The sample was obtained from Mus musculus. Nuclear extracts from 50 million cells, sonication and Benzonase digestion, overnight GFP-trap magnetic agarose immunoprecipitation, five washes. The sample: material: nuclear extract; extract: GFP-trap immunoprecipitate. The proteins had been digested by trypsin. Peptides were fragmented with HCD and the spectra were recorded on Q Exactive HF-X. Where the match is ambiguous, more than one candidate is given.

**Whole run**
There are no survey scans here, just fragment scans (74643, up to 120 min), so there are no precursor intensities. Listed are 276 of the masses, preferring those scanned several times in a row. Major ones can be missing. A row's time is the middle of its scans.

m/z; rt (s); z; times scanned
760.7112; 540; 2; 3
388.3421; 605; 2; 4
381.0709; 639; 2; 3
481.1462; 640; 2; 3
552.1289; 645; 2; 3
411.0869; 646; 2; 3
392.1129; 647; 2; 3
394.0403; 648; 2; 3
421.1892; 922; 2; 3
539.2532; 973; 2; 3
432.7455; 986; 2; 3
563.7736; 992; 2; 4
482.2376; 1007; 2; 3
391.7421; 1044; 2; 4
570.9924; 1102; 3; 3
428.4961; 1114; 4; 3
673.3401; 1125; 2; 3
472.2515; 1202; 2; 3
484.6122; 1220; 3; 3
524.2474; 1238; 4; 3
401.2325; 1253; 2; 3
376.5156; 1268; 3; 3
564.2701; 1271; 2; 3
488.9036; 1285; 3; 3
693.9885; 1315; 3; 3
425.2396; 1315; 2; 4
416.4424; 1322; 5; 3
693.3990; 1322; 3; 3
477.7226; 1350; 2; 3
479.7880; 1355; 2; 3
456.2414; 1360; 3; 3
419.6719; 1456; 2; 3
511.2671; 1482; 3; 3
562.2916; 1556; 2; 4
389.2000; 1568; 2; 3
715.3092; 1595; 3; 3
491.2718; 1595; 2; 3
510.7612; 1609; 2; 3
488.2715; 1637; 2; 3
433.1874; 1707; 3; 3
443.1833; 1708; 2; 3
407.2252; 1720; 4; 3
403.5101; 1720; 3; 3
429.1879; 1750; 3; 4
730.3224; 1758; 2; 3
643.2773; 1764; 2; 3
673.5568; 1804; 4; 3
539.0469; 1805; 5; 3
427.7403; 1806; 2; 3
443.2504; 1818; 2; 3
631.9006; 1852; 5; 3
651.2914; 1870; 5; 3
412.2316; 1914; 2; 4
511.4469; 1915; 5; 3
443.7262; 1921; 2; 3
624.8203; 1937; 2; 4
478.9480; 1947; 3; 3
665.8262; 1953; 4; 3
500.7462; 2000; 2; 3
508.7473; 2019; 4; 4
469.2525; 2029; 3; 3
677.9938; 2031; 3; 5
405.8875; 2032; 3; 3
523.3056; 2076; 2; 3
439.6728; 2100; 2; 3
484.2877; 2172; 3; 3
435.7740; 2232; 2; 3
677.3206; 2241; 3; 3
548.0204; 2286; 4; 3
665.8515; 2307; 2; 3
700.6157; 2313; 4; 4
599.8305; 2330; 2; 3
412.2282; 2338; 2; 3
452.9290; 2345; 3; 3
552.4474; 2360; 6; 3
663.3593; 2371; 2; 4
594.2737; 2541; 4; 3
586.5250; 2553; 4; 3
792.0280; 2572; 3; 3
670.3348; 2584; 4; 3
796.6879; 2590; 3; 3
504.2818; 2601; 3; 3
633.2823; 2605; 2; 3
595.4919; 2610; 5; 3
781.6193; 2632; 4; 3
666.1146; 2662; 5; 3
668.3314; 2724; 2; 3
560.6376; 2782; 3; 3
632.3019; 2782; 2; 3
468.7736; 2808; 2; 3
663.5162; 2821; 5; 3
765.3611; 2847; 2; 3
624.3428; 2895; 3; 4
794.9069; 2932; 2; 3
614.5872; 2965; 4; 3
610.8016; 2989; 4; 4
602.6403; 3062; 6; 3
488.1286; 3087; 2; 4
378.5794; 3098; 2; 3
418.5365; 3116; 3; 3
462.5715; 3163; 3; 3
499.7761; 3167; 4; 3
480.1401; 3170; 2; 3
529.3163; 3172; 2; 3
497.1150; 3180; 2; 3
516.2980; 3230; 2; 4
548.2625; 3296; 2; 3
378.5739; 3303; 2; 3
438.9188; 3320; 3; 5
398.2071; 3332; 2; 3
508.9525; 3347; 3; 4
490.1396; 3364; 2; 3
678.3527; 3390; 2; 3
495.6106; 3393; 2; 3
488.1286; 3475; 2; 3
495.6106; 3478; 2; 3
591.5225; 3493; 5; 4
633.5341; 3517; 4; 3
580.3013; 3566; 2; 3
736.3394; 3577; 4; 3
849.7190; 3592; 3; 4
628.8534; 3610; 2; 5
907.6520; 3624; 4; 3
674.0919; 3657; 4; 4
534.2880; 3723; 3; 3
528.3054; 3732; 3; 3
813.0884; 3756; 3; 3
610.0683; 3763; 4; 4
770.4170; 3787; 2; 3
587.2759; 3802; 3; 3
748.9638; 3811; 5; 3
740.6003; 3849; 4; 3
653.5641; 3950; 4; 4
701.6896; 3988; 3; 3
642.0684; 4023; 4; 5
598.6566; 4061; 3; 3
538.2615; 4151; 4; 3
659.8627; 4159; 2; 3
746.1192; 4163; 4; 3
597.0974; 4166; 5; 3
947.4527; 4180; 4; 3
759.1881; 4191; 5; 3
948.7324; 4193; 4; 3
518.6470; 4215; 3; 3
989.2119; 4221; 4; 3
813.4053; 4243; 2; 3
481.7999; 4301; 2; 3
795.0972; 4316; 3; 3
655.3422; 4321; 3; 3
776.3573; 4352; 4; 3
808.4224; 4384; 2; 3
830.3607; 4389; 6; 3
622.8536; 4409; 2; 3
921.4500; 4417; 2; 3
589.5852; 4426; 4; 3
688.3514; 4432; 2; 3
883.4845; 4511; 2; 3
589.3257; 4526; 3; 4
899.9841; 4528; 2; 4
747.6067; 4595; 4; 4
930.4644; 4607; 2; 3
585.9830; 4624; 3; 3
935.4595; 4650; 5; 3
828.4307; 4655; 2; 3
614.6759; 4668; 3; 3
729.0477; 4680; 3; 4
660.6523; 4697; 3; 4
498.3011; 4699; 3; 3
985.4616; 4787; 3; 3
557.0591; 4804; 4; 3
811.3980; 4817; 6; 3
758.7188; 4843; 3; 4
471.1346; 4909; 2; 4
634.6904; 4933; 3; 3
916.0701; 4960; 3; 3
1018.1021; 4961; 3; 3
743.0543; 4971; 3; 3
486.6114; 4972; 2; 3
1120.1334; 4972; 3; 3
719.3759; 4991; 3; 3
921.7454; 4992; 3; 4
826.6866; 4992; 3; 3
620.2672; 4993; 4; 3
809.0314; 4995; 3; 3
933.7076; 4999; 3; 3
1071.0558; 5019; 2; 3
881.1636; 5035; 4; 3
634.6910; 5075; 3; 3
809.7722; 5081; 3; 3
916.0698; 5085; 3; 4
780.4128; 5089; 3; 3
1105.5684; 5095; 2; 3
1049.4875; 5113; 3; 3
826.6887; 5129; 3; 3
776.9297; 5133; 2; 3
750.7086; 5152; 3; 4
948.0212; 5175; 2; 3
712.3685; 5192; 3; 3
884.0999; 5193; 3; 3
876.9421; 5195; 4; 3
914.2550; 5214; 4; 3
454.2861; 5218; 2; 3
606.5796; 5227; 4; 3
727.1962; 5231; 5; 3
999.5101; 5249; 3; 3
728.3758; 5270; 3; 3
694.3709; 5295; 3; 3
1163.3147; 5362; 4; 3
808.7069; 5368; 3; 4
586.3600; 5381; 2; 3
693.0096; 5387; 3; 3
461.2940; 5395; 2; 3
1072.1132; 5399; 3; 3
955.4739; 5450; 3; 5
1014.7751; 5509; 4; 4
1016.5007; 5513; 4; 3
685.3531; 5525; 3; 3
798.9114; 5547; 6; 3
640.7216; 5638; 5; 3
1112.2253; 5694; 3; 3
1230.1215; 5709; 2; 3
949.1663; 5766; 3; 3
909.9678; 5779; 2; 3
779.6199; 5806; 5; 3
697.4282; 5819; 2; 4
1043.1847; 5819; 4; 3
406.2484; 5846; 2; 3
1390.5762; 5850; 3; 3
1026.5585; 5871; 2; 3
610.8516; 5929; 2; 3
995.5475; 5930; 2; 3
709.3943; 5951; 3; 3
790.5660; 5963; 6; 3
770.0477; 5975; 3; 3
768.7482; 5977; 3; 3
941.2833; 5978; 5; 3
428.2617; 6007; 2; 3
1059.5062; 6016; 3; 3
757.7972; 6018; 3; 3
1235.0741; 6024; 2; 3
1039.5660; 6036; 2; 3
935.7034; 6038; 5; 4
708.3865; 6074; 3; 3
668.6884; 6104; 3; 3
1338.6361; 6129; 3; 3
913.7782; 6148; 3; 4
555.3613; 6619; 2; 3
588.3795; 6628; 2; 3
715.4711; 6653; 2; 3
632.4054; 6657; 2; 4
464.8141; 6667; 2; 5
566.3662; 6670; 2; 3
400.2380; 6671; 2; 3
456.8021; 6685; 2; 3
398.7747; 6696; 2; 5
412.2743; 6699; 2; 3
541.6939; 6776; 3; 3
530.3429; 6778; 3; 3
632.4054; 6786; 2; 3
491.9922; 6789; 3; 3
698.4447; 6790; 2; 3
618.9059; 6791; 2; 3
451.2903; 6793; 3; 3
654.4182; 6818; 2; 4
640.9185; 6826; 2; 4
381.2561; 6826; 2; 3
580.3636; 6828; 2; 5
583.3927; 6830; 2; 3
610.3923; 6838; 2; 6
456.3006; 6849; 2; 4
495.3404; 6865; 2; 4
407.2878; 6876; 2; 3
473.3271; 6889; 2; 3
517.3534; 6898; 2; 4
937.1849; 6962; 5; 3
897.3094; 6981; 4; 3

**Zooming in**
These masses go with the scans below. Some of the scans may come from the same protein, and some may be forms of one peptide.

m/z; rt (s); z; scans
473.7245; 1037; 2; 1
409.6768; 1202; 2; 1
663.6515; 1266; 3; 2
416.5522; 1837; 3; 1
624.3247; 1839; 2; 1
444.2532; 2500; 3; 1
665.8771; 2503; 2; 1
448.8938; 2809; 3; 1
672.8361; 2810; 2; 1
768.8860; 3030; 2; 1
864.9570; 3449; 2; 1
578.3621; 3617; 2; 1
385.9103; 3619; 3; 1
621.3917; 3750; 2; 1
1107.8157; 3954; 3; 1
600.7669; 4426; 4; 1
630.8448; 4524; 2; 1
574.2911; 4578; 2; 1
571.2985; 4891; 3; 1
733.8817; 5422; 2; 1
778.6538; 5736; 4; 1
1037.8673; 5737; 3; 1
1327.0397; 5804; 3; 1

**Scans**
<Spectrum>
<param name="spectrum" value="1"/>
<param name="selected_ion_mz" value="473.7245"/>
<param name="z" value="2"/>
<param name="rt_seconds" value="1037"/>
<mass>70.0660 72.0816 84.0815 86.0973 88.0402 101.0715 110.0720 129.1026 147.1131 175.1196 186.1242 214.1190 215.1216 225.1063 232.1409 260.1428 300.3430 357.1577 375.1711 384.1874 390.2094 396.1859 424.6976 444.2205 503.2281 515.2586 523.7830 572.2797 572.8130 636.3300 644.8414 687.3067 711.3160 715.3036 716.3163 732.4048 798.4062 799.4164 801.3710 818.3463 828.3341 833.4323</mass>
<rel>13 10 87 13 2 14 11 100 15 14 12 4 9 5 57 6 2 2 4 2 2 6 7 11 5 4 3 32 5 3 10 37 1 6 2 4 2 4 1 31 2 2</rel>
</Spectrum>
Interpreted peaks: {"y1 +R": 175.1196, "y2 +G": 232.1409, "y4 +PD": 444.2205, "y5 +A": 515.2586, "y6 +G": 572.2797, "y7 +D": 687.3067, "y8 +M": 818.3463, "b2 +KM": 260.1428, "b3 +D": 375.1711, "b5 +GA": 503.2281, "b7 +PD": 715.3036, "b3-H2O": 357.1577, "imm. P": 70.0660, "imm. K-NH3": 84.0815, "imm. D": 88.0402}
Sequence: KMDGAPDGR (0.99)
Protein: SWI/SNF-related matrix-associated actin-dependent regulator of chromatin subfamily A member 5 (Smarca5, Q91ZW3)

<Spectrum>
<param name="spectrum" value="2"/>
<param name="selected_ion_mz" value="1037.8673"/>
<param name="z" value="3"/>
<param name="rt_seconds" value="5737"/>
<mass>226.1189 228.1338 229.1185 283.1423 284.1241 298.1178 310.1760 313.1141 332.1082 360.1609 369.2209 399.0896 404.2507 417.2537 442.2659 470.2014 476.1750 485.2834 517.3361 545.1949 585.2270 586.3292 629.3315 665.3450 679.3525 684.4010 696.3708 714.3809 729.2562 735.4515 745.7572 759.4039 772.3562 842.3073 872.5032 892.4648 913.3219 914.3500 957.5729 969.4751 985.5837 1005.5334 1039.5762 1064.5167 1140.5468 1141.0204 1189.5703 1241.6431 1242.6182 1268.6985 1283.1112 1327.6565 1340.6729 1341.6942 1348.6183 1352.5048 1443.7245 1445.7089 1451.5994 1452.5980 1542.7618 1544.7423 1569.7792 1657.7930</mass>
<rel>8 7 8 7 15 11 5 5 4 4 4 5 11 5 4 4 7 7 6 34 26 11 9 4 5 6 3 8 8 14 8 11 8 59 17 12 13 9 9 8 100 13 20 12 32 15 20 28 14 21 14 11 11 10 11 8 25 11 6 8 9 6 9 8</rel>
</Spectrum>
Interpreted peaks: {"y3 +KEK": 404.2507, "y4 +I": 517.3361, "y10": 1241.6431, "y12 +CV": 1443.7245, "y13 +V": 1542.7618, "y14 +D": 1657.7930, "b7": 759.4039, "b8 +L": 872.5032, "b9 +L": 985.5837, "b12 +PGE": 1268.6985, "b14 +WD": 1569.7792, "internal PGE": 284.1241, "internal PGEW": 470.2014, "internal PGEWD": 585.2270}
Sequence: AAFVRDVLLPGEWDVCVTSYEMLIKEK (0.90)
Protein: SWI/SNF-related matrix-associated actin-dependent regulator of chromatin subfamily A member 5 (Smarca5, Q91ZW3)

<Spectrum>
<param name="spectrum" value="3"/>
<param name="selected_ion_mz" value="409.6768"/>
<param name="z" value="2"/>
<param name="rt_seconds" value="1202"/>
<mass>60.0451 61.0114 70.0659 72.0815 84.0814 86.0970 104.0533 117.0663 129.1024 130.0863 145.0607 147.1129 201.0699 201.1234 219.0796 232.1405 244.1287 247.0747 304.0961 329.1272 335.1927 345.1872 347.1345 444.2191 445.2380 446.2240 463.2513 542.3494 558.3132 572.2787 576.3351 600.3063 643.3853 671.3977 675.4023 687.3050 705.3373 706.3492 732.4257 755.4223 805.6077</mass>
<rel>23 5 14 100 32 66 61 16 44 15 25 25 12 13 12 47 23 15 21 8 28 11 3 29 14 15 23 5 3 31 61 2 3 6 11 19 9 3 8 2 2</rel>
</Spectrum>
Compared with scan 1, this peptide measures about 128.10 Da lighter. The peaks in common include that scan's y2, y4, y6 and y7. Moved by the same mass: that scan's b3 to 247.0747 (b2 here).
Interpreted peaks: {"y2 +GR": 232.1405, "y4 +PD": 444.2191, "y6 +GA": 572.2787, "y7 +D": 687.3050, "b2 +MD": 247.0747, "b3 +G": 304.0961, "a2": 219.0796, "imm. P": 70.0659, "imm. M": 104.0533}
Sequence: MDGAPDGR (0.99)
Protein: SWI/SNF-related matrix-associated actin-dependent regulator of chromatin subfamily A member 5 (Smarca5, Q91ZW3)
Probably co-isolated: SGVIQSTK/2 at m/z 410.23, with b2 145.0607, y1 147.1129, b3 244.1287, y3 335.1927, y4 463.2513, y5 576.3351, y6 675.4023, y7 732.4257

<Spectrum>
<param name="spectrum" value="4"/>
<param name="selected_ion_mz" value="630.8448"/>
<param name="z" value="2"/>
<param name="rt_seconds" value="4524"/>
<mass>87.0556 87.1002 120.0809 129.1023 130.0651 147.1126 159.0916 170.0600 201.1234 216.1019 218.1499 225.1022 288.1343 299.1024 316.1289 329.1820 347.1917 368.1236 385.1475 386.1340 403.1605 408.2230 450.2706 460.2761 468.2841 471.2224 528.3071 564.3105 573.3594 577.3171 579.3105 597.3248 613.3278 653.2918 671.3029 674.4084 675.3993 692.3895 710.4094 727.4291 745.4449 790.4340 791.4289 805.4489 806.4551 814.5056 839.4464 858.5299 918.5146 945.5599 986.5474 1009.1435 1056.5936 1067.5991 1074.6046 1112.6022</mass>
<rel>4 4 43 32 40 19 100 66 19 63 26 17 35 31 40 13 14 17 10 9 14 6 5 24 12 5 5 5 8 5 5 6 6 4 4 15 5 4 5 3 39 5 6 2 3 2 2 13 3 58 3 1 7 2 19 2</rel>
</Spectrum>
Interpreted peaks: {"y1 +K": 147.1126, "y2 +A": 218.1499, "y3 +E": 347.1917, "y4 +L": 460.2761, "y5 +I": 573.3594, "y6 +T": 674.4084, "y7 +A": 745.4449, "y8 +I": 858.5299, "y9 +S": 945.5599, "y10 +E": 1074.6046, "b2 +WE": 316.1289, "b3 +S": 403.1605, "y1-H2O": 129.1023, "y2-NH3": 201.1234, "y3-H2O": 329.1820, "y7-H2O": 727.4291, "y10-H2O": 1056.5936, "b3-H2O": 385.1475, "a2": 288.1343, "imm. W": 159.0916}
Sequence: WESIATILEAK (0.99)
Protein: Chromosome-associated kinesin KIF4 (Kif4, P33174)

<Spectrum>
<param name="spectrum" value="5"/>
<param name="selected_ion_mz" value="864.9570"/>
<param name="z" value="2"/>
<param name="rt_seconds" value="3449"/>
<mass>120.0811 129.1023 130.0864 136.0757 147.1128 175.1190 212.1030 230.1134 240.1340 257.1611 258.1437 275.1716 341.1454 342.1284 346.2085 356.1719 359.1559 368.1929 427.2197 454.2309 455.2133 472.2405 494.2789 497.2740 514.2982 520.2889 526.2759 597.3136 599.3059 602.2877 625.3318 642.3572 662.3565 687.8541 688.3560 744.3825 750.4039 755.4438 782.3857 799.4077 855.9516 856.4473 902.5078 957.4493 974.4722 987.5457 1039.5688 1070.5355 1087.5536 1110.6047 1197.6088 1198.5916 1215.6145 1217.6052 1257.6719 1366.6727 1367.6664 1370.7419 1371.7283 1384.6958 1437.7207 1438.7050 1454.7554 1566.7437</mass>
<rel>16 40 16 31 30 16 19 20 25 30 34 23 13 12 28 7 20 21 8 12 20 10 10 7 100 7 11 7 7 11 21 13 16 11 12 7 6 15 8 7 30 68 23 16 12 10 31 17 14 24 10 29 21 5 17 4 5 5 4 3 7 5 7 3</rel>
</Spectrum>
Interpreted peaks: {"y1 +K": 147.1128, "y2 +Q": 275.1716, "y3 +A": 346.2085, "y5 +PA": 514.2982, "y6 +Q": 642.3572, "y7 +I": 755.4438, "y8 +F": 902.5078, "y9 +H": 1039.5688, "y9^2+": 520.2889, "y10 +A": 1110.6047, "y11 +F": 1257.6719, "y13^2+ +EL": 750.4039, "b2 +QT": 230.1134, "b3 +E": 359.1559, "b4 +L": 472.2405, "b8": 974.4722, "b9 +I": 1087.5536, "b10 +Q": 1215.6145, "b13 +PAA": 1454.7554, "y1-H2O": 129.1023, "y1-NH3": 130.0864, "y2-H2O": 257.1611, "y2-NH3": 258.1437, "y5-NH3": 497.2740, "y6-NH3": 625.3318, "b2-H2O": 212.1030, "b3-H2O": 341.1454, "b3-NH3": 342.1284, "b4-H2O": 454.2309, "b4-NH3": 455.2133, "b5-NH3": 602.2877, "b8-NH3": 957.4493, "b9-NH3": 1070.5355, "b10-H2O": 1197.6088, "b10-NH3": 1198.5916, "b10-H2O^2+": 599.3059, "b12-NH3": 1366.6727, "b13-NH3": 1437.7207, "prec-H2O^2+": 855.9516, "prec-NH3^2+": 856.4473, "internal PAA": 240.1340, "internal FAH": 356.1719, "internal QPAA": 368.1929, "internal HFIQ": 526.2759, "imm. F": 120.0811, "b12-NH3 M+1": 1367.6664}
Sequence: QTELFAHFIQPAAQK (0.99)
Protein: SWI/SNF-related matrix-associated actin-dependent regulator of chromatin subfamily A member 5 (Smarca5, Q91ZW3)

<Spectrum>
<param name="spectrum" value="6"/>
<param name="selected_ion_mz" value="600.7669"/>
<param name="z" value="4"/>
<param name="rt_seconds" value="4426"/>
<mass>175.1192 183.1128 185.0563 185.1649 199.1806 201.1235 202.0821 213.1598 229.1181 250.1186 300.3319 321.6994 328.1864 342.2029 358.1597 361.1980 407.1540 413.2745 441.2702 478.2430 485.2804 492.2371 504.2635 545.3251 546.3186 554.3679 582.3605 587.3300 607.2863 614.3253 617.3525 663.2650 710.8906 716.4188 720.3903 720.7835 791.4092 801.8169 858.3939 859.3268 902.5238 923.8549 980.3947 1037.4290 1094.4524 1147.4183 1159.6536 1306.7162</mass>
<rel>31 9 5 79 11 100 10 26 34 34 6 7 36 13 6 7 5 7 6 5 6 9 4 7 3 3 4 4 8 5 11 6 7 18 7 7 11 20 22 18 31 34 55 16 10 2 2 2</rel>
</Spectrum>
Interpreted peaks: {"y1 +R": 175.1192, "y11^2+": 801.8169, "y12^2+ +D": 859.3268, "y13^2+ +E": 923.8549, "y14^2+ +L": 980.3947, "y16^2+ +DI": 1094.4524, "b2 +VL": 213.1598, "b3 +D": 328.1864, "b4 +I": 441.2702, "a2": 185.1649, "a4": 413.2745, "internal LD-CO": 201.1235, "internal LD": 229.1181, "internal LDI": 342.2029, "internal LED": 358.1597, "internal NYE": 407.1540}
Sequence: VLDILEDYCM[+15.9949]WRNYEYCR (0.90)
Protein: SWI/SNF-related matrix-associated actin-dependent regulator of chromatin subfamily A member 5 (Smarca5, Q91ZW3)

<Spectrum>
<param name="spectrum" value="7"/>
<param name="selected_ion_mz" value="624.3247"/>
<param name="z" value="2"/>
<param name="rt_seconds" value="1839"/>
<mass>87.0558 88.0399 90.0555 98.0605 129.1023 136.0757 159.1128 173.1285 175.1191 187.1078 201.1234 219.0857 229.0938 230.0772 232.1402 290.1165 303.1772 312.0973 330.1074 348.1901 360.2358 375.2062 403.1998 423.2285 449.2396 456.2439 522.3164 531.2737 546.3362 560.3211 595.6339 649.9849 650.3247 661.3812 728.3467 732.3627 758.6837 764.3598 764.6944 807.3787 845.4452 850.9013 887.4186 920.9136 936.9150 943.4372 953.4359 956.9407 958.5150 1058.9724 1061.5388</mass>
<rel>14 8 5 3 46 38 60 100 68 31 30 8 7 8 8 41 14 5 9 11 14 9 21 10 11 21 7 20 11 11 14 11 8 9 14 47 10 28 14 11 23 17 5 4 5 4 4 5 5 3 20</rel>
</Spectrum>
Interpreted peaks: {"y1 +R": 175.1191, "y2 +Q": 303.1772, "y4 +KE": 560.3211, "y6 +GD": 732.3627, "y7 +I": 845.4452, "y7^2+": 423.2285, "y9 +CL": 1061.5388, "y9^2+": 531.2737, "b2 +SV": 187.1078, "b3 +C": 290.1165, "b4 +L": 403.1998, "a2": 159.1128, "a4": 375.2062, "imm. D": 88.0399}
Sequence: SVCLIGDKEQR (0.99)
Protein: SWI/SNF-related matrix-associated actin-dependent regulator of chromatin subfamily A member 5 (Smarca5, Q91ZW3)

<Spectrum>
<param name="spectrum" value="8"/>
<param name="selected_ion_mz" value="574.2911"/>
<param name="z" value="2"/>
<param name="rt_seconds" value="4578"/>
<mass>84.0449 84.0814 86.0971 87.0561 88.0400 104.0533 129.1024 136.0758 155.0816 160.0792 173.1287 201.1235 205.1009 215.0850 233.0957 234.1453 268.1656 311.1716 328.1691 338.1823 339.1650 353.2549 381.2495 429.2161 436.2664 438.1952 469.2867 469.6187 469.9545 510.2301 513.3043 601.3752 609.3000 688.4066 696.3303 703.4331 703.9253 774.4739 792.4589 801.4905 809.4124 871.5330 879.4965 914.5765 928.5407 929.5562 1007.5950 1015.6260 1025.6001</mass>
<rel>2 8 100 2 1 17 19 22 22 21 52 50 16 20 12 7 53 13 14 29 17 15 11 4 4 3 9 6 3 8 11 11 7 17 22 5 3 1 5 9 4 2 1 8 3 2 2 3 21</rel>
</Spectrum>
Interpreted peaks: {"y2 +YR": 338.1823, "y4 +GD": 510.2301, "y5 +V": 609.3000, "y6 +S": 696.3303, "y7 +L": 809.4124, "b3 +[-17.0265]-QNL": 339.1650, "a1": 84.0449, "a3": 311.1716, "imm. L/I": 86.0971, "imm. N": 87.0561, "imm. D": 88.0400, "imm. Y": 136.0758}
Sequence: [-17.0265]-QNLLSVGDYR (0.99)
Protein: SWI/SNF-related matrix-associated actin-dependent regulator of chromatin subfamily A member 5 (Smarca5, Q91ZW3)
Probably co-isolated: MTLISPLMLK/2 at m/z 573.84, with b2 233.0957, y5 601.3752, y6 688.4066, y7 801.4905, y8 914.5765, y9 1015.6260

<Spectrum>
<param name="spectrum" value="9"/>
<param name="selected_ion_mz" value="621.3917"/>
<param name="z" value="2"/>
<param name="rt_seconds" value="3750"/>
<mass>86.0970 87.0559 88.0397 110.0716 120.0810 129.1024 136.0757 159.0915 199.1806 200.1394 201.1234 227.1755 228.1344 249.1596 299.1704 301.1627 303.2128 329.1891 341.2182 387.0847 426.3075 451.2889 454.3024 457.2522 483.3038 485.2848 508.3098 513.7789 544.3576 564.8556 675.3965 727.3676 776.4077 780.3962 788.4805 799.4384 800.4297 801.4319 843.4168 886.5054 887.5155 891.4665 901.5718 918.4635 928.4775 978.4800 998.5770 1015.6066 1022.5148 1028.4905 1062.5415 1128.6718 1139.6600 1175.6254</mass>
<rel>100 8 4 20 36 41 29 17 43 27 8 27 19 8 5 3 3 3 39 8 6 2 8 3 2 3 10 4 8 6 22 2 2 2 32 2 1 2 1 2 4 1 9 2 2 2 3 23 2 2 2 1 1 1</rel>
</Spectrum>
Interpreted peaks: {"y2 +RK": 303.2128, "y4 +QL": 544.3576, "y5 +M": 675.3965, "y6 +L": 788.4805, "y7 +I": 901.5718, "y7^2+": 451.2889, "y8 +N": 1015.6066, "y8^2+": 508.3098, "y9^2+ +L": 564.8556, "b2 +LL": 227.1755, "b3 +N": 341.2182, "b4 +I": 454.3024, "y1-H2O": 129.1024, "y8-NH3": 998.5770, "a2": 199.1806, "a4": 426.3075, "internal LN-CO": 200.1394, "internal LN": 228.1344, "imm. L/I": 86.0970, "imm. N": 87.0559}
Sequence: LLNILMQLRK (0.99)
Protein: SWI/SNF-related matrix-associated actin-dependent regulator of chromatin subfamily A member 5 (Smarca5, Q91ZW3) (or a close relative)

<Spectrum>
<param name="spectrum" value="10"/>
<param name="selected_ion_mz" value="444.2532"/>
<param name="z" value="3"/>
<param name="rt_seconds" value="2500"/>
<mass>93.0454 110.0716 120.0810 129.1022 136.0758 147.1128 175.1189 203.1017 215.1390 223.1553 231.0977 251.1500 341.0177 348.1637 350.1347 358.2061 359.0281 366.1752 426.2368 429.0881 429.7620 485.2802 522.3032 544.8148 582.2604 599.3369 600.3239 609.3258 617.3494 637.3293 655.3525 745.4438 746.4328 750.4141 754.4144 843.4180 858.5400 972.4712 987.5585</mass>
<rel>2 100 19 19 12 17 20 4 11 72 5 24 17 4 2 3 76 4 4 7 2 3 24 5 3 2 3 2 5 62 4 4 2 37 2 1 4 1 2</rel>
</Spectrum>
Interpreted peaks: {"y1 +K": 147.1128, "y5": 617.3494, "y6 +K": 745.4438, "y7 +L": 858.5400, "y7^2+": 429.7620, "y8 +E": 987.5585, "y9^2+ +T": 544.8148, "y10^2+ +E": 609.3258, "b8": 972.4712, "y1-H2O": 129.1022, "y5-H2O": 599.3369, "y5-NH3": 600.3239, "y8-H2O^2+": 485.2802, "a2": 215.1390}
Sequence: IETELKEELVK (0.90)
Protein: Chromosome-associated kinesin KIF4 (Kif4, P33174)

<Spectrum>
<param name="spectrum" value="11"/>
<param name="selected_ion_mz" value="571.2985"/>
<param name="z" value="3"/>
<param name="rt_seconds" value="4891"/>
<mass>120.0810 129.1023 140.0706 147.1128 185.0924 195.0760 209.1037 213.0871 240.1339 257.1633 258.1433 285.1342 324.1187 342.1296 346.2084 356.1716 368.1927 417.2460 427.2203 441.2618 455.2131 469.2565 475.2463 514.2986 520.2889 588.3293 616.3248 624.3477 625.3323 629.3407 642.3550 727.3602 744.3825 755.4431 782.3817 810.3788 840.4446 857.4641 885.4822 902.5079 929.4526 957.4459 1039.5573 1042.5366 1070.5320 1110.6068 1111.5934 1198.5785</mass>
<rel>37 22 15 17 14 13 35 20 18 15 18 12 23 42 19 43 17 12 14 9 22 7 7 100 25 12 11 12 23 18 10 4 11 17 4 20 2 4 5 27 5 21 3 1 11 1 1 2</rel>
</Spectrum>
Against scan 5, this peptide measures about 17.03 Da lighter. The peaks in common include that scan's y1, y3, y5, y6, y7, y8, y9^2+ and y10. Shifted by that mass: that scan's b2 to 213.0871, b3 to 342.1296, b4 to 455.2131, b8 to 957.4459, b9 to 1070.5320.
Interpreted peaks: {"y1 +K": 147.1128, "y3 +AQ": 346.2084, "y4 +A": 417.2460, "y5 +P": 514.2986, "y6 +Q": 642.3550, "y7 +I": 755.4431, "y8 +F": 902.5079, "y9^2+ +H": 520.2889, "y10 +A": 1110.6068, "y11^2+ +F": 629.3407, "b2 +[-17.0265]-QT": 213.0871, "b3 +E": 342.1296, "b4 +L": 455.2131, "b7 +FAH": 810.3788, "b8 +F": 957.4459, "b9 +I": 1070.5320, "b10 +Q": 1198.5785, "y1-H2O": 129.1023, "y2-H2O": 257.1633, "y2-NH3": 258.1433, "y6-NH3": 625.3323, "y8-NH3": 885.4822, "b2-H2O": 195.0760, "b3-H2O": 324.1187, "a2": 185.0924, "a4": 427.2203, "a7": 782.3817, "a8": 929.4526, "a9": 1042.5366, "internal AH": 209.1037, "internal PAA": 240.1339, "internal HF": 285.1342, "internal FAH": 356.1716, "internal QPAA": 368.1927, "internal LFAH": 469.2565, "imm. F": 120.0810}
Sequence: [-17.0265]-QTELFAHFIQPAAQK (0.99)
Protein: SWI/SNF-related matrix-associated actin-dependent regulator of chromatin subfamily A member 5 (Smarca5, Q91ZW3)

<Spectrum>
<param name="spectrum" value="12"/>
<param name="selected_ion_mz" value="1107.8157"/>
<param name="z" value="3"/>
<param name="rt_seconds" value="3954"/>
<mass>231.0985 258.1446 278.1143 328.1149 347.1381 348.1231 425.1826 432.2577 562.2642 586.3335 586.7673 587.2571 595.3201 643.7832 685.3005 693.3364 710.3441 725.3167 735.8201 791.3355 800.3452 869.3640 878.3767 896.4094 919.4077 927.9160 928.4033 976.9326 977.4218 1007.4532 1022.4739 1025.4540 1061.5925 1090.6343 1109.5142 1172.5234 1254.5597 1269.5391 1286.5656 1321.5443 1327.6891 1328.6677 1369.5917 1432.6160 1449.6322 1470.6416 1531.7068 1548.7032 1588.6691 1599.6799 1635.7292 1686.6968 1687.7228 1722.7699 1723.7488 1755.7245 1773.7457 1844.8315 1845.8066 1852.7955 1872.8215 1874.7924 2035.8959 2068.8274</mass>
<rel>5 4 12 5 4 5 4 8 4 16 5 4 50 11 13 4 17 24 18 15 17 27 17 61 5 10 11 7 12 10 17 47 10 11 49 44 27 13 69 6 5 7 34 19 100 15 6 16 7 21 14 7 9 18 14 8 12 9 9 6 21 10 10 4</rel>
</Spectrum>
Interpreted peaks: {"y3 +REK": 432.2577, "y4 +Y": 595.3201, "y5 +D": 710.3441, "y7 +GE": 896.4094, "y8 +E": 1025.4540, "y9 +F": 1172.5234, "y9^2+": 586.7673, "y10 +N": 1286.5656, "y10^2+": 643.7832, "y11 +Y": 1449.6322, "y11^2+": 725.3167, "y12 +V": 1548.7032, "y13 +S": 1635.7292, "y14 +S": 1722.7699, "y16^2+ +TE": 976.9326, "b9": 1022.4739, "b10^2+ +T": 562.2642, "b11 +M": 1254.5597, "b12 +D": 1369.5917, "b12^2+": 685.3005, "b13 +T": 1470.6416, "b13^2+": 735.8201, "b14 +E": 1599.6799, "b14^2+": 800.3452, "b15 +S": 1686.6968, "b16 +S": 1773.7457, "b17 +V": 1872.8215, "b18 +Y": 2035.8959, "y2-H2O": 258.1446, "y8-H2O": 1007.4532, "y10-NH3": 1269.5391, "y11-NH3": 1432.6160, "b6-H2O": 587.2571, "b14-H2O^2+": 791.3355, "b16-H2O": 1755.7245, "b16-H2O^2+": 878.3767, "b17-H2O^2+": 927.9160, "b17-NH3^2+": 928.4033, "internal TE": 231.0985, "internal YN": 278.1143, "internal TMD": 348.1231, "internal YNF": 425.1826}
Sequence: MGESSLRNFTMDTESSVYNFEGEDYREK (0.99)
Protein: SWI/SNF-related matrix-associated actin-dependent regulator of chromatin subfamily A member 5 (Smarca5, Q91ZW3)

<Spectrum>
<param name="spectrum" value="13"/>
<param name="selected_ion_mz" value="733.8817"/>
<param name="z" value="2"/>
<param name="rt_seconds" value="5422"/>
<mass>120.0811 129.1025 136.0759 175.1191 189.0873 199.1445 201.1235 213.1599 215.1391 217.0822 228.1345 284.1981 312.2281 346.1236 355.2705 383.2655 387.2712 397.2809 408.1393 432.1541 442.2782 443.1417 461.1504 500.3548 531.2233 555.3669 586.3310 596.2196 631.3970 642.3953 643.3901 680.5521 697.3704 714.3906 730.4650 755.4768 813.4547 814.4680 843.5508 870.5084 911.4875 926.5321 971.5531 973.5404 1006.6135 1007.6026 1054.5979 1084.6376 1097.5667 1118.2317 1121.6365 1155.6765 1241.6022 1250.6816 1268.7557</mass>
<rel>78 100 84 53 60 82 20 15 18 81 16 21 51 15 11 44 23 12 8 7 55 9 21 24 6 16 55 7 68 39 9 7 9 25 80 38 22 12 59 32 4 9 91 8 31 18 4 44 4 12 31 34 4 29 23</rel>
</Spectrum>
Interpreted peaks: {"y1 +R": 175.1191, "y3 +IV": 387.2712, "y4 +I": 500.3548, "y5 +M": 631.3970, "y6 +V": 730.4650, "y7 +L": 843.5508, "y8 +Y": 1006.6135, "y9 +D": 1121.6365, "y10 +E": 1250.6816, "b2 +SE": 217.0822, "b3 +E": 346.1236, "b4 +D": 461.1504, "b4-H2O": 443.1417, "a2": 189.0873, "internal EDY": 408.1393, "imm. Y": 136.0759}
Sequence: SEEDYLVMIIVR (0.99)
Protein: RNA-binding protein 15 (Rbm15, Q0VBL3)

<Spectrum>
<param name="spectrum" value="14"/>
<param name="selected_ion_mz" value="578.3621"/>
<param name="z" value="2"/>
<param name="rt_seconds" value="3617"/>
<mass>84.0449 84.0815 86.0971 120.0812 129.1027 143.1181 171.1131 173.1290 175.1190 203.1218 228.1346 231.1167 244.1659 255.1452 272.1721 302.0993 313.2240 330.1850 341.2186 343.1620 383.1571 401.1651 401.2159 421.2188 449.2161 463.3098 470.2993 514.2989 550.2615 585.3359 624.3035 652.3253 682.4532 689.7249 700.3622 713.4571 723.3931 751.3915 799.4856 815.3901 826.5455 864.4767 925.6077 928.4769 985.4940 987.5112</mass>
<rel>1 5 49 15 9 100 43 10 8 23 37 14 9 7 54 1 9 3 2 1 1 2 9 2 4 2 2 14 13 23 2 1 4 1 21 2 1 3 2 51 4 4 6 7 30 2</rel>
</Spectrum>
Interpreted peaks: {"y2 +PK": 244.1659, "y6": 713.4571, "y7 +L": 826.5455, "y8 +V": 925.6077, "y8^2+": 463.3098, "b2 +MV": 231.1167, "b3 +V": 330.1850, "b7": 799.4856, "y1-H2O": 129.1027, "a2": 203.1218, "imm. K-NH3": 84.0815, "imm. L/I": 86.0971}
Sequence: MVVLDKLLPK (0.99)
Protein: SWI/SNF-related matrix-associated actin-dependent regulator of chromatin subfamily A member 5 (Smarca5, Q91ZW3)

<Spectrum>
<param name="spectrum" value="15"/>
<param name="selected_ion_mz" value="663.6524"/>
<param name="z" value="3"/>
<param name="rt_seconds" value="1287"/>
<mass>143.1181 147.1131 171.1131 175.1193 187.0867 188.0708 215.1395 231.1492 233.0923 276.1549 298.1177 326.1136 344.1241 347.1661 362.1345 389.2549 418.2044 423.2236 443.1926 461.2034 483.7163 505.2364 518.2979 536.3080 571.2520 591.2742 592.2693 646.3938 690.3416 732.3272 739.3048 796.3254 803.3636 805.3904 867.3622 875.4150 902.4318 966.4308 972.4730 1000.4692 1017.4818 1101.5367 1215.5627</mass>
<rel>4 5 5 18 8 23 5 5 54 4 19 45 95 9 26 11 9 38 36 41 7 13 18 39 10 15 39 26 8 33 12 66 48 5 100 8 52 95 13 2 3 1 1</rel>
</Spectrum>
Interpreted peaks: {"y1 +R": 175.1193, "y5": 591.2742, "y6 +V": 690.3416, "y8 +AN": 875.4150, "y9 +P": 972.4730, "y10 +E": 1101.5367, "y11 +N": 1215.5627, "b8": 1017.4818, "y13-H2O^2+": 732.3272, "a2": 215.1395}
Sequence: ELKHHENEPANVDEATR (0.90)
Protein: Ribosomal biogenesis factor (Rbis, Q0VG62)

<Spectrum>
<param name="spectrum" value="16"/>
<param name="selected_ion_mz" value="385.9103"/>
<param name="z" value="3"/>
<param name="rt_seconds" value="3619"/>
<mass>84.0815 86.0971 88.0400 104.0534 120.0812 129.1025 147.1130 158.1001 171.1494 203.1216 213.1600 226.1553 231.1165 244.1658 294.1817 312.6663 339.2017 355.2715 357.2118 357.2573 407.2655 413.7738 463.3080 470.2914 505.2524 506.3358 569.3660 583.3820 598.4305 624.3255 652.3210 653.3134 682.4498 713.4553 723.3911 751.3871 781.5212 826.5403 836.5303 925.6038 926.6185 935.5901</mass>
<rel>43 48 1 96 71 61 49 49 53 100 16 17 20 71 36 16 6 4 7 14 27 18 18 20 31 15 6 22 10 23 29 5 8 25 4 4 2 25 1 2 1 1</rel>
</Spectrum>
Same neutral mass as scan 14, at another charge and at about the same time. Shared peaks include scan 14's b2, y2, y6, y7, y8 and y8^2+.
Interpreted peaks: {"y1 +K": 147.1130, "y2 +P": 244.1658, "y5 +KLL": 598.4305, "y6 +D": 713.4553, "y7 +L": 826.5403, "y7^2+": 413.7738, "y8 +V": 925.6038, "y8^2+": 463.3080, "b2 +MV": 231.1165, "y1-H2O": 129.1025, "y2-H2O": 226.1553, "a2": 203.1216, "internal VL": 213.1600, "internal KLL": 355.2715, "internal LDK": 357.2118, "imm. K-NH3": 84.0815, "imm. L/I": 86.0971, "imm. D": 88.0400, "imm. M": 104.0534}
Sequence: MVVLDKLLPK (0.99)
Protein: SWI/SNF-related matrix-associated actin-dependent regulator of chromatin subfamily A member 5 (Smarca5, Q91ZW3)

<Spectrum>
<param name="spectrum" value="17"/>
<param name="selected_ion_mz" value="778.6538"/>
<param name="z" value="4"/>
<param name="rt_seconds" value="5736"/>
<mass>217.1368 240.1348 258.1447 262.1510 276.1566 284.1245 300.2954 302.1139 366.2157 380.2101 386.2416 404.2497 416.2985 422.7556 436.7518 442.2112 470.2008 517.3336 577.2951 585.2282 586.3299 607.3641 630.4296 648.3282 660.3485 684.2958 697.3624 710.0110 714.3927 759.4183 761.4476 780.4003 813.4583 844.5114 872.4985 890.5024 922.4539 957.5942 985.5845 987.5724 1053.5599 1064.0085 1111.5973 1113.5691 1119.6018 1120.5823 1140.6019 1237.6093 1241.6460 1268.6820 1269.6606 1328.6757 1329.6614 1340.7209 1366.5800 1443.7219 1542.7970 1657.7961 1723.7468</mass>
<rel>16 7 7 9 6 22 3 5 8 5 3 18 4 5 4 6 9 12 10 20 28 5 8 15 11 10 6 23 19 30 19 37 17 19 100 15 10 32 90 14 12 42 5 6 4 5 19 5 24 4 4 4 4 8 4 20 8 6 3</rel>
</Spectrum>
The same neutral mass as scan 2, at another charge and at about the same time. The peaks in common include that scan's b8, b9, b12, y3, y4, y10, y12 and y14.
Interpreted peaks: {"y2 +EK": 276.1566, "y3 +K": 404.2497, "y4 +I": 517.3336, "y5 +L": 630.4296, "y6 +M": 761.4476, "y7 +E": 890.5024, "y8 +Y": 1053.5599, "y9 +S": 1140.6019, "y10 +T": 1241.6460, "y11 +V": 1340.7209, "y12 +C": 1443.7219, "y13 +V": 1542.7970, "y14 +D": 1657.7961, "y15^2+ +W": 922.4539, "y18^2+ +PGE": 1064.0085, "b6": 660.3485, "b7 +V": 759.4183, "b7^2+": 380.2101, "b8 +L": 872.4985, "b8^2+": 436.7518, "b9 +L": 985.5845, "b12 +PGE": 1268.6820, "y2-H2O": 258.1447, "y3-H2O": 386.2416, "a3": 262.1510, "a9": 957.5942, "internal PGE": 284.1245, "internal WD": 302.1139, "internal PGEW": 470.2008, "internal PGEWD": 585.2282, "internal PGEWDV": 684.2958}
Sequence: AAFVRDVLLPGEWDVCVTSYEMLIKEK (0.99)
Protein: SWI/SNF-related matrix-associated actin-dependent regulator of chromatin subfamily A member 5 (Smarca5, Q91ZW3)

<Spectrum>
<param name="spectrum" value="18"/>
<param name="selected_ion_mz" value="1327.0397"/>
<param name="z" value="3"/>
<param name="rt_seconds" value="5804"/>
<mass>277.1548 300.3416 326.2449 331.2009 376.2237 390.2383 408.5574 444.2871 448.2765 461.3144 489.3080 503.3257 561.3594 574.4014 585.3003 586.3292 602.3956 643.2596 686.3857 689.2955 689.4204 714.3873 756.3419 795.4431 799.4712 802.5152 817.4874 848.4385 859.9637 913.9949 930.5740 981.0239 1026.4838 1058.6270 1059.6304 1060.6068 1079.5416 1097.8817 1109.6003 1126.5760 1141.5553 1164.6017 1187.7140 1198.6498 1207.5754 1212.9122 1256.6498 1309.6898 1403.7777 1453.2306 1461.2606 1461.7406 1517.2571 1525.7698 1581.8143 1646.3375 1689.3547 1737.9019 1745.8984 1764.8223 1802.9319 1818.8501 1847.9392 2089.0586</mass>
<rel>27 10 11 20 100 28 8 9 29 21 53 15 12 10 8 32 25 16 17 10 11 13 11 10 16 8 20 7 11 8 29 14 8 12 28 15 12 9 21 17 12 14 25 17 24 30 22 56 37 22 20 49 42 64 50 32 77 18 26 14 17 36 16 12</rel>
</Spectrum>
Interpreted peaks: {"y4": 448.2765, "y5 +L": 561.3594, "y7 +QL": 802.5152, "y10 +KEQ": 1187.7140, "y12 +SE": 1403.7777, "y14^2+ +SV": 795.4431, "y15^2+ +E": 859.9637, "y16 +E": 1847.9392, "y17^2+ +L": 981.0239, "y25^2+": 1461.2606, "y27^2+ +LQ": 1581.8143, "y29^2+ +SQ": 1689.3547, "y30^2+ +L": 1745.8984, "b3 +VLY": 376.2237, "b4 +L": 489.3080, "b5 +L": 602.3956, "b6 +S": 689.4204, "b7 +Q": 817.4874, "b8 +L": 930.5740, "b9 +Q": 1058.6270, "y20-H2O^2+": 1164.6017, "b7-H2O": 799.4712, "a4": 461.3144, "a5": 574.4014, "internal LY": 277.1548, "internal LYL": 390.2383, "internal LYLL": 503.3257}
Sequence: VLYLLSQLQQSQMTEKQLEESVSEKEQQLLSTLK (0.90)
Protein: Chromosome-associated kinesin KIF4 (Kif4, P33174)

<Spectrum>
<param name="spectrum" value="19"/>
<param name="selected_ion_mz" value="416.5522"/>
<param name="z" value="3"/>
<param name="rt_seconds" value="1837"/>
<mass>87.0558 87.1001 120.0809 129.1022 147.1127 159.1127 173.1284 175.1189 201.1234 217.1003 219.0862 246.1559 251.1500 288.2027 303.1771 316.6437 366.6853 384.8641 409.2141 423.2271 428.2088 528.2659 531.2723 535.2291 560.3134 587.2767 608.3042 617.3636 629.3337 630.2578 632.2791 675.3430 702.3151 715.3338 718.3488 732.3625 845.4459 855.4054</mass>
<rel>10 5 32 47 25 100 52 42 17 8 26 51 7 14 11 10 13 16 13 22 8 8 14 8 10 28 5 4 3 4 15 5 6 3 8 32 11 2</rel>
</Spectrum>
Same neutral mass as scan 7, at another charge and at about the same time. Shared peaks include scan 7's y1, y2, y4, y6, y7, y7^2+ and y9^2+.
Interpreted peaks: {"y1 +R": 175.1189, "y2 +Q": 303.1771, "y4 +KE": 560.3134, "y5 +D": 675.3430, "y6 +G": 732.3625, "y6^2+": 366.6853, "y7 +I": 845.4459, "y7^2+": 423.2271, "y9^2+ +CL": 531.2723, "y6-NH3": 715.3338, "b10-H2O^2+": 528.2659, "a2": 159.1127}
Sequence: SVCLIGDKEQR (0.99)
Protein: SWI/SNF-related matrix-associated actin-dependent regulator of chromatin subfamily A member 5 (Smarca5, Q91ZW3)

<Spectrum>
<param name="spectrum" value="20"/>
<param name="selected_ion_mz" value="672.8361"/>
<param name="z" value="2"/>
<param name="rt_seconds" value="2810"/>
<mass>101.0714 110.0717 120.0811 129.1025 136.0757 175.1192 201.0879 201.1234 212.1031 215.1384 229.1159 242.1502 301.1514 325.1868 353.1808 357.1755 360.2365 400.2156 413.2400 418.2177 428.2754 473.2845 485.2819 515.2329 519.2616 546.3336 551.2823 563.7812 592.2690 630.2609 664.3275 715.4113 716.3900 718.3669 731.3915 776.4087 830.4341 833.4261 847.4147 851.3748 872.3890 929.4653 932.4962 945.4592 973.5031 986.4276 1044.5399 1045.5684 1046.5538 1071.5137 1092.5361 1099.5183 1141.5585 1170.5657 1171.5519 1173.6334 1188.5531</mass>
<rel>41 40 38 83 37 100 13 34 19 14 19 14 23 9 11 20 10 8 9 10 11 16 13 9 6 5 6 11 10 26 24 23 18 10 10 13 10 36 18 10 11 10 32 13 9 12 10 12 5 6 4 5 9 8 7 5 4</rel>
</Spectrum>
Interpreted peaks: {"y1 +R": 175.1192, "y4 +NIA": 473.2845, "y6 +IE": 715.4113, "y7 +D": 830.4341, "y8 +D": 945.4592, "y9^2+ +R": 551.2823, "b3 +WGR": 400.2156, "b4 +D": 515.2329, "b5 +D": 630.2609, "b7 +IE": 872.3890, "b8 +N": 986.4276, "b9 +I": 1099.5183, "b10 +A": 1170.5657, "y10-NH3": 1141.5585, "a9": 1071.5137, "prec-NH3^2+": 664.3275, "internal IEN": 357.1755}
Sequence: WGRDDIENIAR (0.99)
Protein: SWI/SNF-related matrix-associated actin-dependent regulator of chromatin subfamily A member 5 (Smarca5, Q91ZW3)

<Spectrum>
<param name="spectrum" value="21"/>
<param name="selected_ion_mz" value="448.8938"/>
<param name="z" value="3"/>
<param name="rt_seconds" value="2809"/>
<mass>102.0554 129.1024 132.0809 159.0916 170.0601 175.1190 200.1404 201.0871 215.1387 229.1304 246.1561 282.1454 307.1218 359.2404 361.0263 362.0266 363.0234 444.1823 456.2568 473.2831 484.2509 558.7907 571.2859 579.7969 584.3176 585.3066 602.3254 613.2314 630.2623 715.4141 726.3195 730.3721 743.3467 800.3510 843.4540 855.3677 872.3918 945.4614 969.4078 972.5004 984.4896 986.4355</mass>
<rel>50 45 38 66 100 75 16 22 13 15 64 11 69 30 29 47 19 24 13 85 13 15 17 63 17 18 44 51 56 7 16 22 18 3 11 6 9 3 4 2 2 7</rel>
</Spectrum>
Same neutral mass as scan 20, at another charge and at about the same time. Shared peaks include scan 20's b5, b7, b8, y1, y4, y6 and y8.
Interpreted peaks: {"y1 +R": 175.1190, "y2 +A": 246.1561, "y3 +I": 359.2404, "y4 +N": 473.2831, "y5 +E": 602.3254, "y6 +I": 715.4141, "y8 +DD": 945.4614, "y10^2+ +GR": 579.7969, "b5": 630.2623, "b6 +I": 743.3467, "b7 +E": 872.3918, "b8 +N": 986.4355, "y2-NH3": 229.1304, "y4-NH3": 456.2568, "y5-H2O": 584.3176, "y10-NH3^2+": 571.2859, "b5-NH3": 613.2314, "b5-NH3^2+": 307.1218, "b6-NH3": 726.3195, "b7-NH3": 855.3677, "b8-NH3": 969.4078, "internal GRDD": 444.1823, "imm. E": 102.0554, "imm. W": 159.0916}
Sequence: WGRDDIENIAR (0.99)
Protein: SWI/SNF-related matrix-associated actin-dependent regulator of chromatin subfamily A member 5 (Smarca5, Q91ZW3)

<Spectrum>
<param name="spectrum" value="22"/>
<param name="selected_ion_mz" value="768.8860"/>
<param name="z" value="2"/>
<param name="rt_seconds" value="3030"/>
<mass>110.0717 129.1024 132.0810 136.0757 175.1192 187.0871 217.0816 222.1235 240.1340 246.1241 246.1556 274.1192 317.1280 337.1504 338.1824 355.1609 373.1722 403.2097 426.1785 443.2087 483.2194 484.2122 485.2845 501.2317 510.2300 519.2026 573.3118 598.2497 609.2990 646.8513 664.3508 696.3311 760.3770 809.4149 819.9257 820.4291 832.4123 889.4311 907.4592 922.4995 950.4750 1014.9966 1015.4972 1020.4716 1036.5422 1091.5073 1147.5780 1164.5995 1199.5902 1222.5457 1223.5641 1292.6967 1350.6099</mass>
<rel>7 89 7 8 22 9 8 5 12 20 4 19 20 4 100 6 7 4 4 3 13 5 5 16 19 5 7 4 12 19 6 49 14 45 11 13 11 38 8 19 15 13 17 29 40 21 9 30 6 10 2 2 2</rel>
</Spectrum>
Compared with scan 8, this peptide measures about 389.19 Da heavier. Recurring here: scan 8's y2, y4, y5, y6 and y7.
Interpreted peaks: {"y1 +R": 175.1192, "y2 +Y": 338.1824, "y4 +GD": 510.2300, "y5 +V": 609.2990, "y6 +S": 696.3311, "y7 +L": 809.4149, "y8 +L": 922.4995, "y9 +N": 1036.5422, "y10 +Q": 1164.5995, "y11 +K": 1292.6967, "y11^2+": 646.8513, "b3 +DEK": 373.1722, "b4 +Q": 501.2317, "b11": 1199.5902, "y10-NH3": 1147.5780, "b3-H2O": 355.1609, "b4-H2O": 483.2194, "b5-NH3": 598.2497, "a2": 217.0816, "prec-NH3^2+": 760.3770, "imm. Y": 136.0757}
Sequence: DEKQNLLSVGDYR (0.99)
Protein: SWI/SNF-related matrix-associated actin-dependent regulator of chromatin subfamily A member 5 (Smarca5, Q91ZW3)
Probably co-isolated: MGQMAMGGAMGINNR/2 at m/z 769.84, with b3 317.1280, b5 519.2026, y5 573.3118, y8 832.4123, y9 889.4311, y10 1020.4716, y11 1091.5073, y12 1222.5457, y13 1350.6099

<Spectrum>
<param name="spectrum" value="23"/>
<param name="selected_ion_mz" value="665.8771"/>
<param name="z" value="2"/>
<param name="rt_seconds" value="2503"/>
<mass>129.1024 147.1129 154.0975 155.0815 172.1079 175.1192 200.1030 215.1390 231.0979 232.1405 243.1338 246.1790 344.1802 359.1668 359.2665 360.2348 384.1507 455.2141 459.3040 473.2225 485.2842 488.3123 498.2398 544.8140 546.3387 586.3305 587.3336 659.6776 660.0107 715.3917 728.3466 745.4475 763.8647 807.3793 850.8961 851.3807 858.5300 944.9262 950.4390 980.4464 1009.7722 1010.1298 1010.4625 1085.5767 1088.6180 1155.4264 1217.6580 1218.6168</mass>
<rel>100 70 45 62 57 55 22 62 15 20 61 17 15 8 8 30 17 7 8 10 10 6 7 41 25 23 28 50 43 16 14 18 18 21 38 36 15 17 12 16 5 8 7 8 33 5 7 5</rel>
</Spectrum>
The same neutral mass as scan 10, at another charge and at about the same time. Shared peaks include scan 10's y1, y6, y7 and y9^2+.
Interpreted peaks: {"y1 +K": 147.1129, "y2 +V": 246.1790, "y3 +L": 359.2665, "y4 +E": 488.3123, "y6 +KE": 745.4475, "y7 +L": 858.5300, "y9 +TE": 1088.6180, "y9^2+": 544.8140, "y10 +E": 1217.6580, "b2 +IE": 243.1338, "b3 +T": 344.1802, "b4 +E": 473.2225, "b9": 1085.5767, "y1-H2O": 129.1024, "y8-H2O^2+": 485.2842, "b4-H2O": 455.2141, "a2": 215.1390}
Sequence: IETELKEELVK (0.99)
Protein: Chromosome-associated kinesin KIF4 (Kif4, P33174)

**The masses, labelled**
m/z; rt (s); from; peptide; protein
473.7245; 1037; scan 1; KMDGAPDGR; Smarca5
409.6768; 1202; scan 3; MDGAPDGR; Smarca5
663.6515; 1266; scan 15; ELKHHENEPANVDEATR; Rbis
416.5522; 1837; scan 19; SVCLIGDKEQR; Smarca5
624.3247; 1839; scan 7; SVCLIGDKEQR; Smarca5
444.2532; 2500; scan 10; IETELKEELVK; Kif4
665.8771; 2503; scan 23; IETELKEELVK; Kif4
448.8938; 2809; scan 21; WGRDDIENIAR; Smarca5
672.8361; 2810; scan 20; WGRDDIENIAR; Smarca5
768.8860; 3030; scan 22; DEKQNLLSVGDYR; Smarca5
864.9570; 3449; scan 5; QTELFAHFIQPAAQK; Smarca5
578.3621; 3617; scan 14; MVVLDKLLPK; Smarca5
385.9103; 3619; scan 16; MVVLDKLLPK; Smarca5
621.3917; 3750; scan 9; LLNILMQLRK; Smarca5 (or a close relative)
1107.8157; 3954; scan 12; MGESSLRNFTMDTESSVYNFEGEDYREK; Smarca5
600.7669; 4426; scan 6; VLDILEDYCM[+15.9949]WRNYEYCR; Smarca5
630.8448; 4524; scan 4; WESIATILEAK; Kif4
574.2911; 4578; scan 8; [-17.0265]-QNLLSVGDYR; Smarca5
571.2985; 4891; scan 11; [-17.0265]-QTELFAHFIQPAAQK; Smarca5
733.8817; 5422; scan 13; SEEDYLVMIIVR; Rbm15
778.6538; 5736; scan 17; AAFVRDVLLPGEWDVCVTSYEMLIKEK; Smarca5
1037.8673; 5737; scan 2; AAFVRDVLLPGEWDVCVTSYEMLIKEK; Smarca5
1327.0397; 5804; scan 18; VLYLLSQLQQSQMTEKQLEESVSEKEQQLLSTLK; Kif4

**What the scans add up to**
- Scans 1, 2, 3, 5, 6, 7, 8, 9, 11, 12, 14, 16, 17, 19, 20, 21 and 22: 12 peptides of SWI/SNF-related matrix-associated actin-dependent regulator of chromatin subfamily A member 5 (Smarca5, Q91ZW3). These scans cover residues 97-111, 129-141, 256-293, 445-454, 484-493, 510-527, 694-721, 859-869 and 1035-1043 of its 1051 residues. 1 of the peptides could also come from a close relative.
- Scans 4, 10, 18 and 23: 3 peptides of Chromosome-associated kinesin KIF4 (Kif4, P33174). These scans cover residues 855-865, 913-923 and 932-965 of its 1231 residues.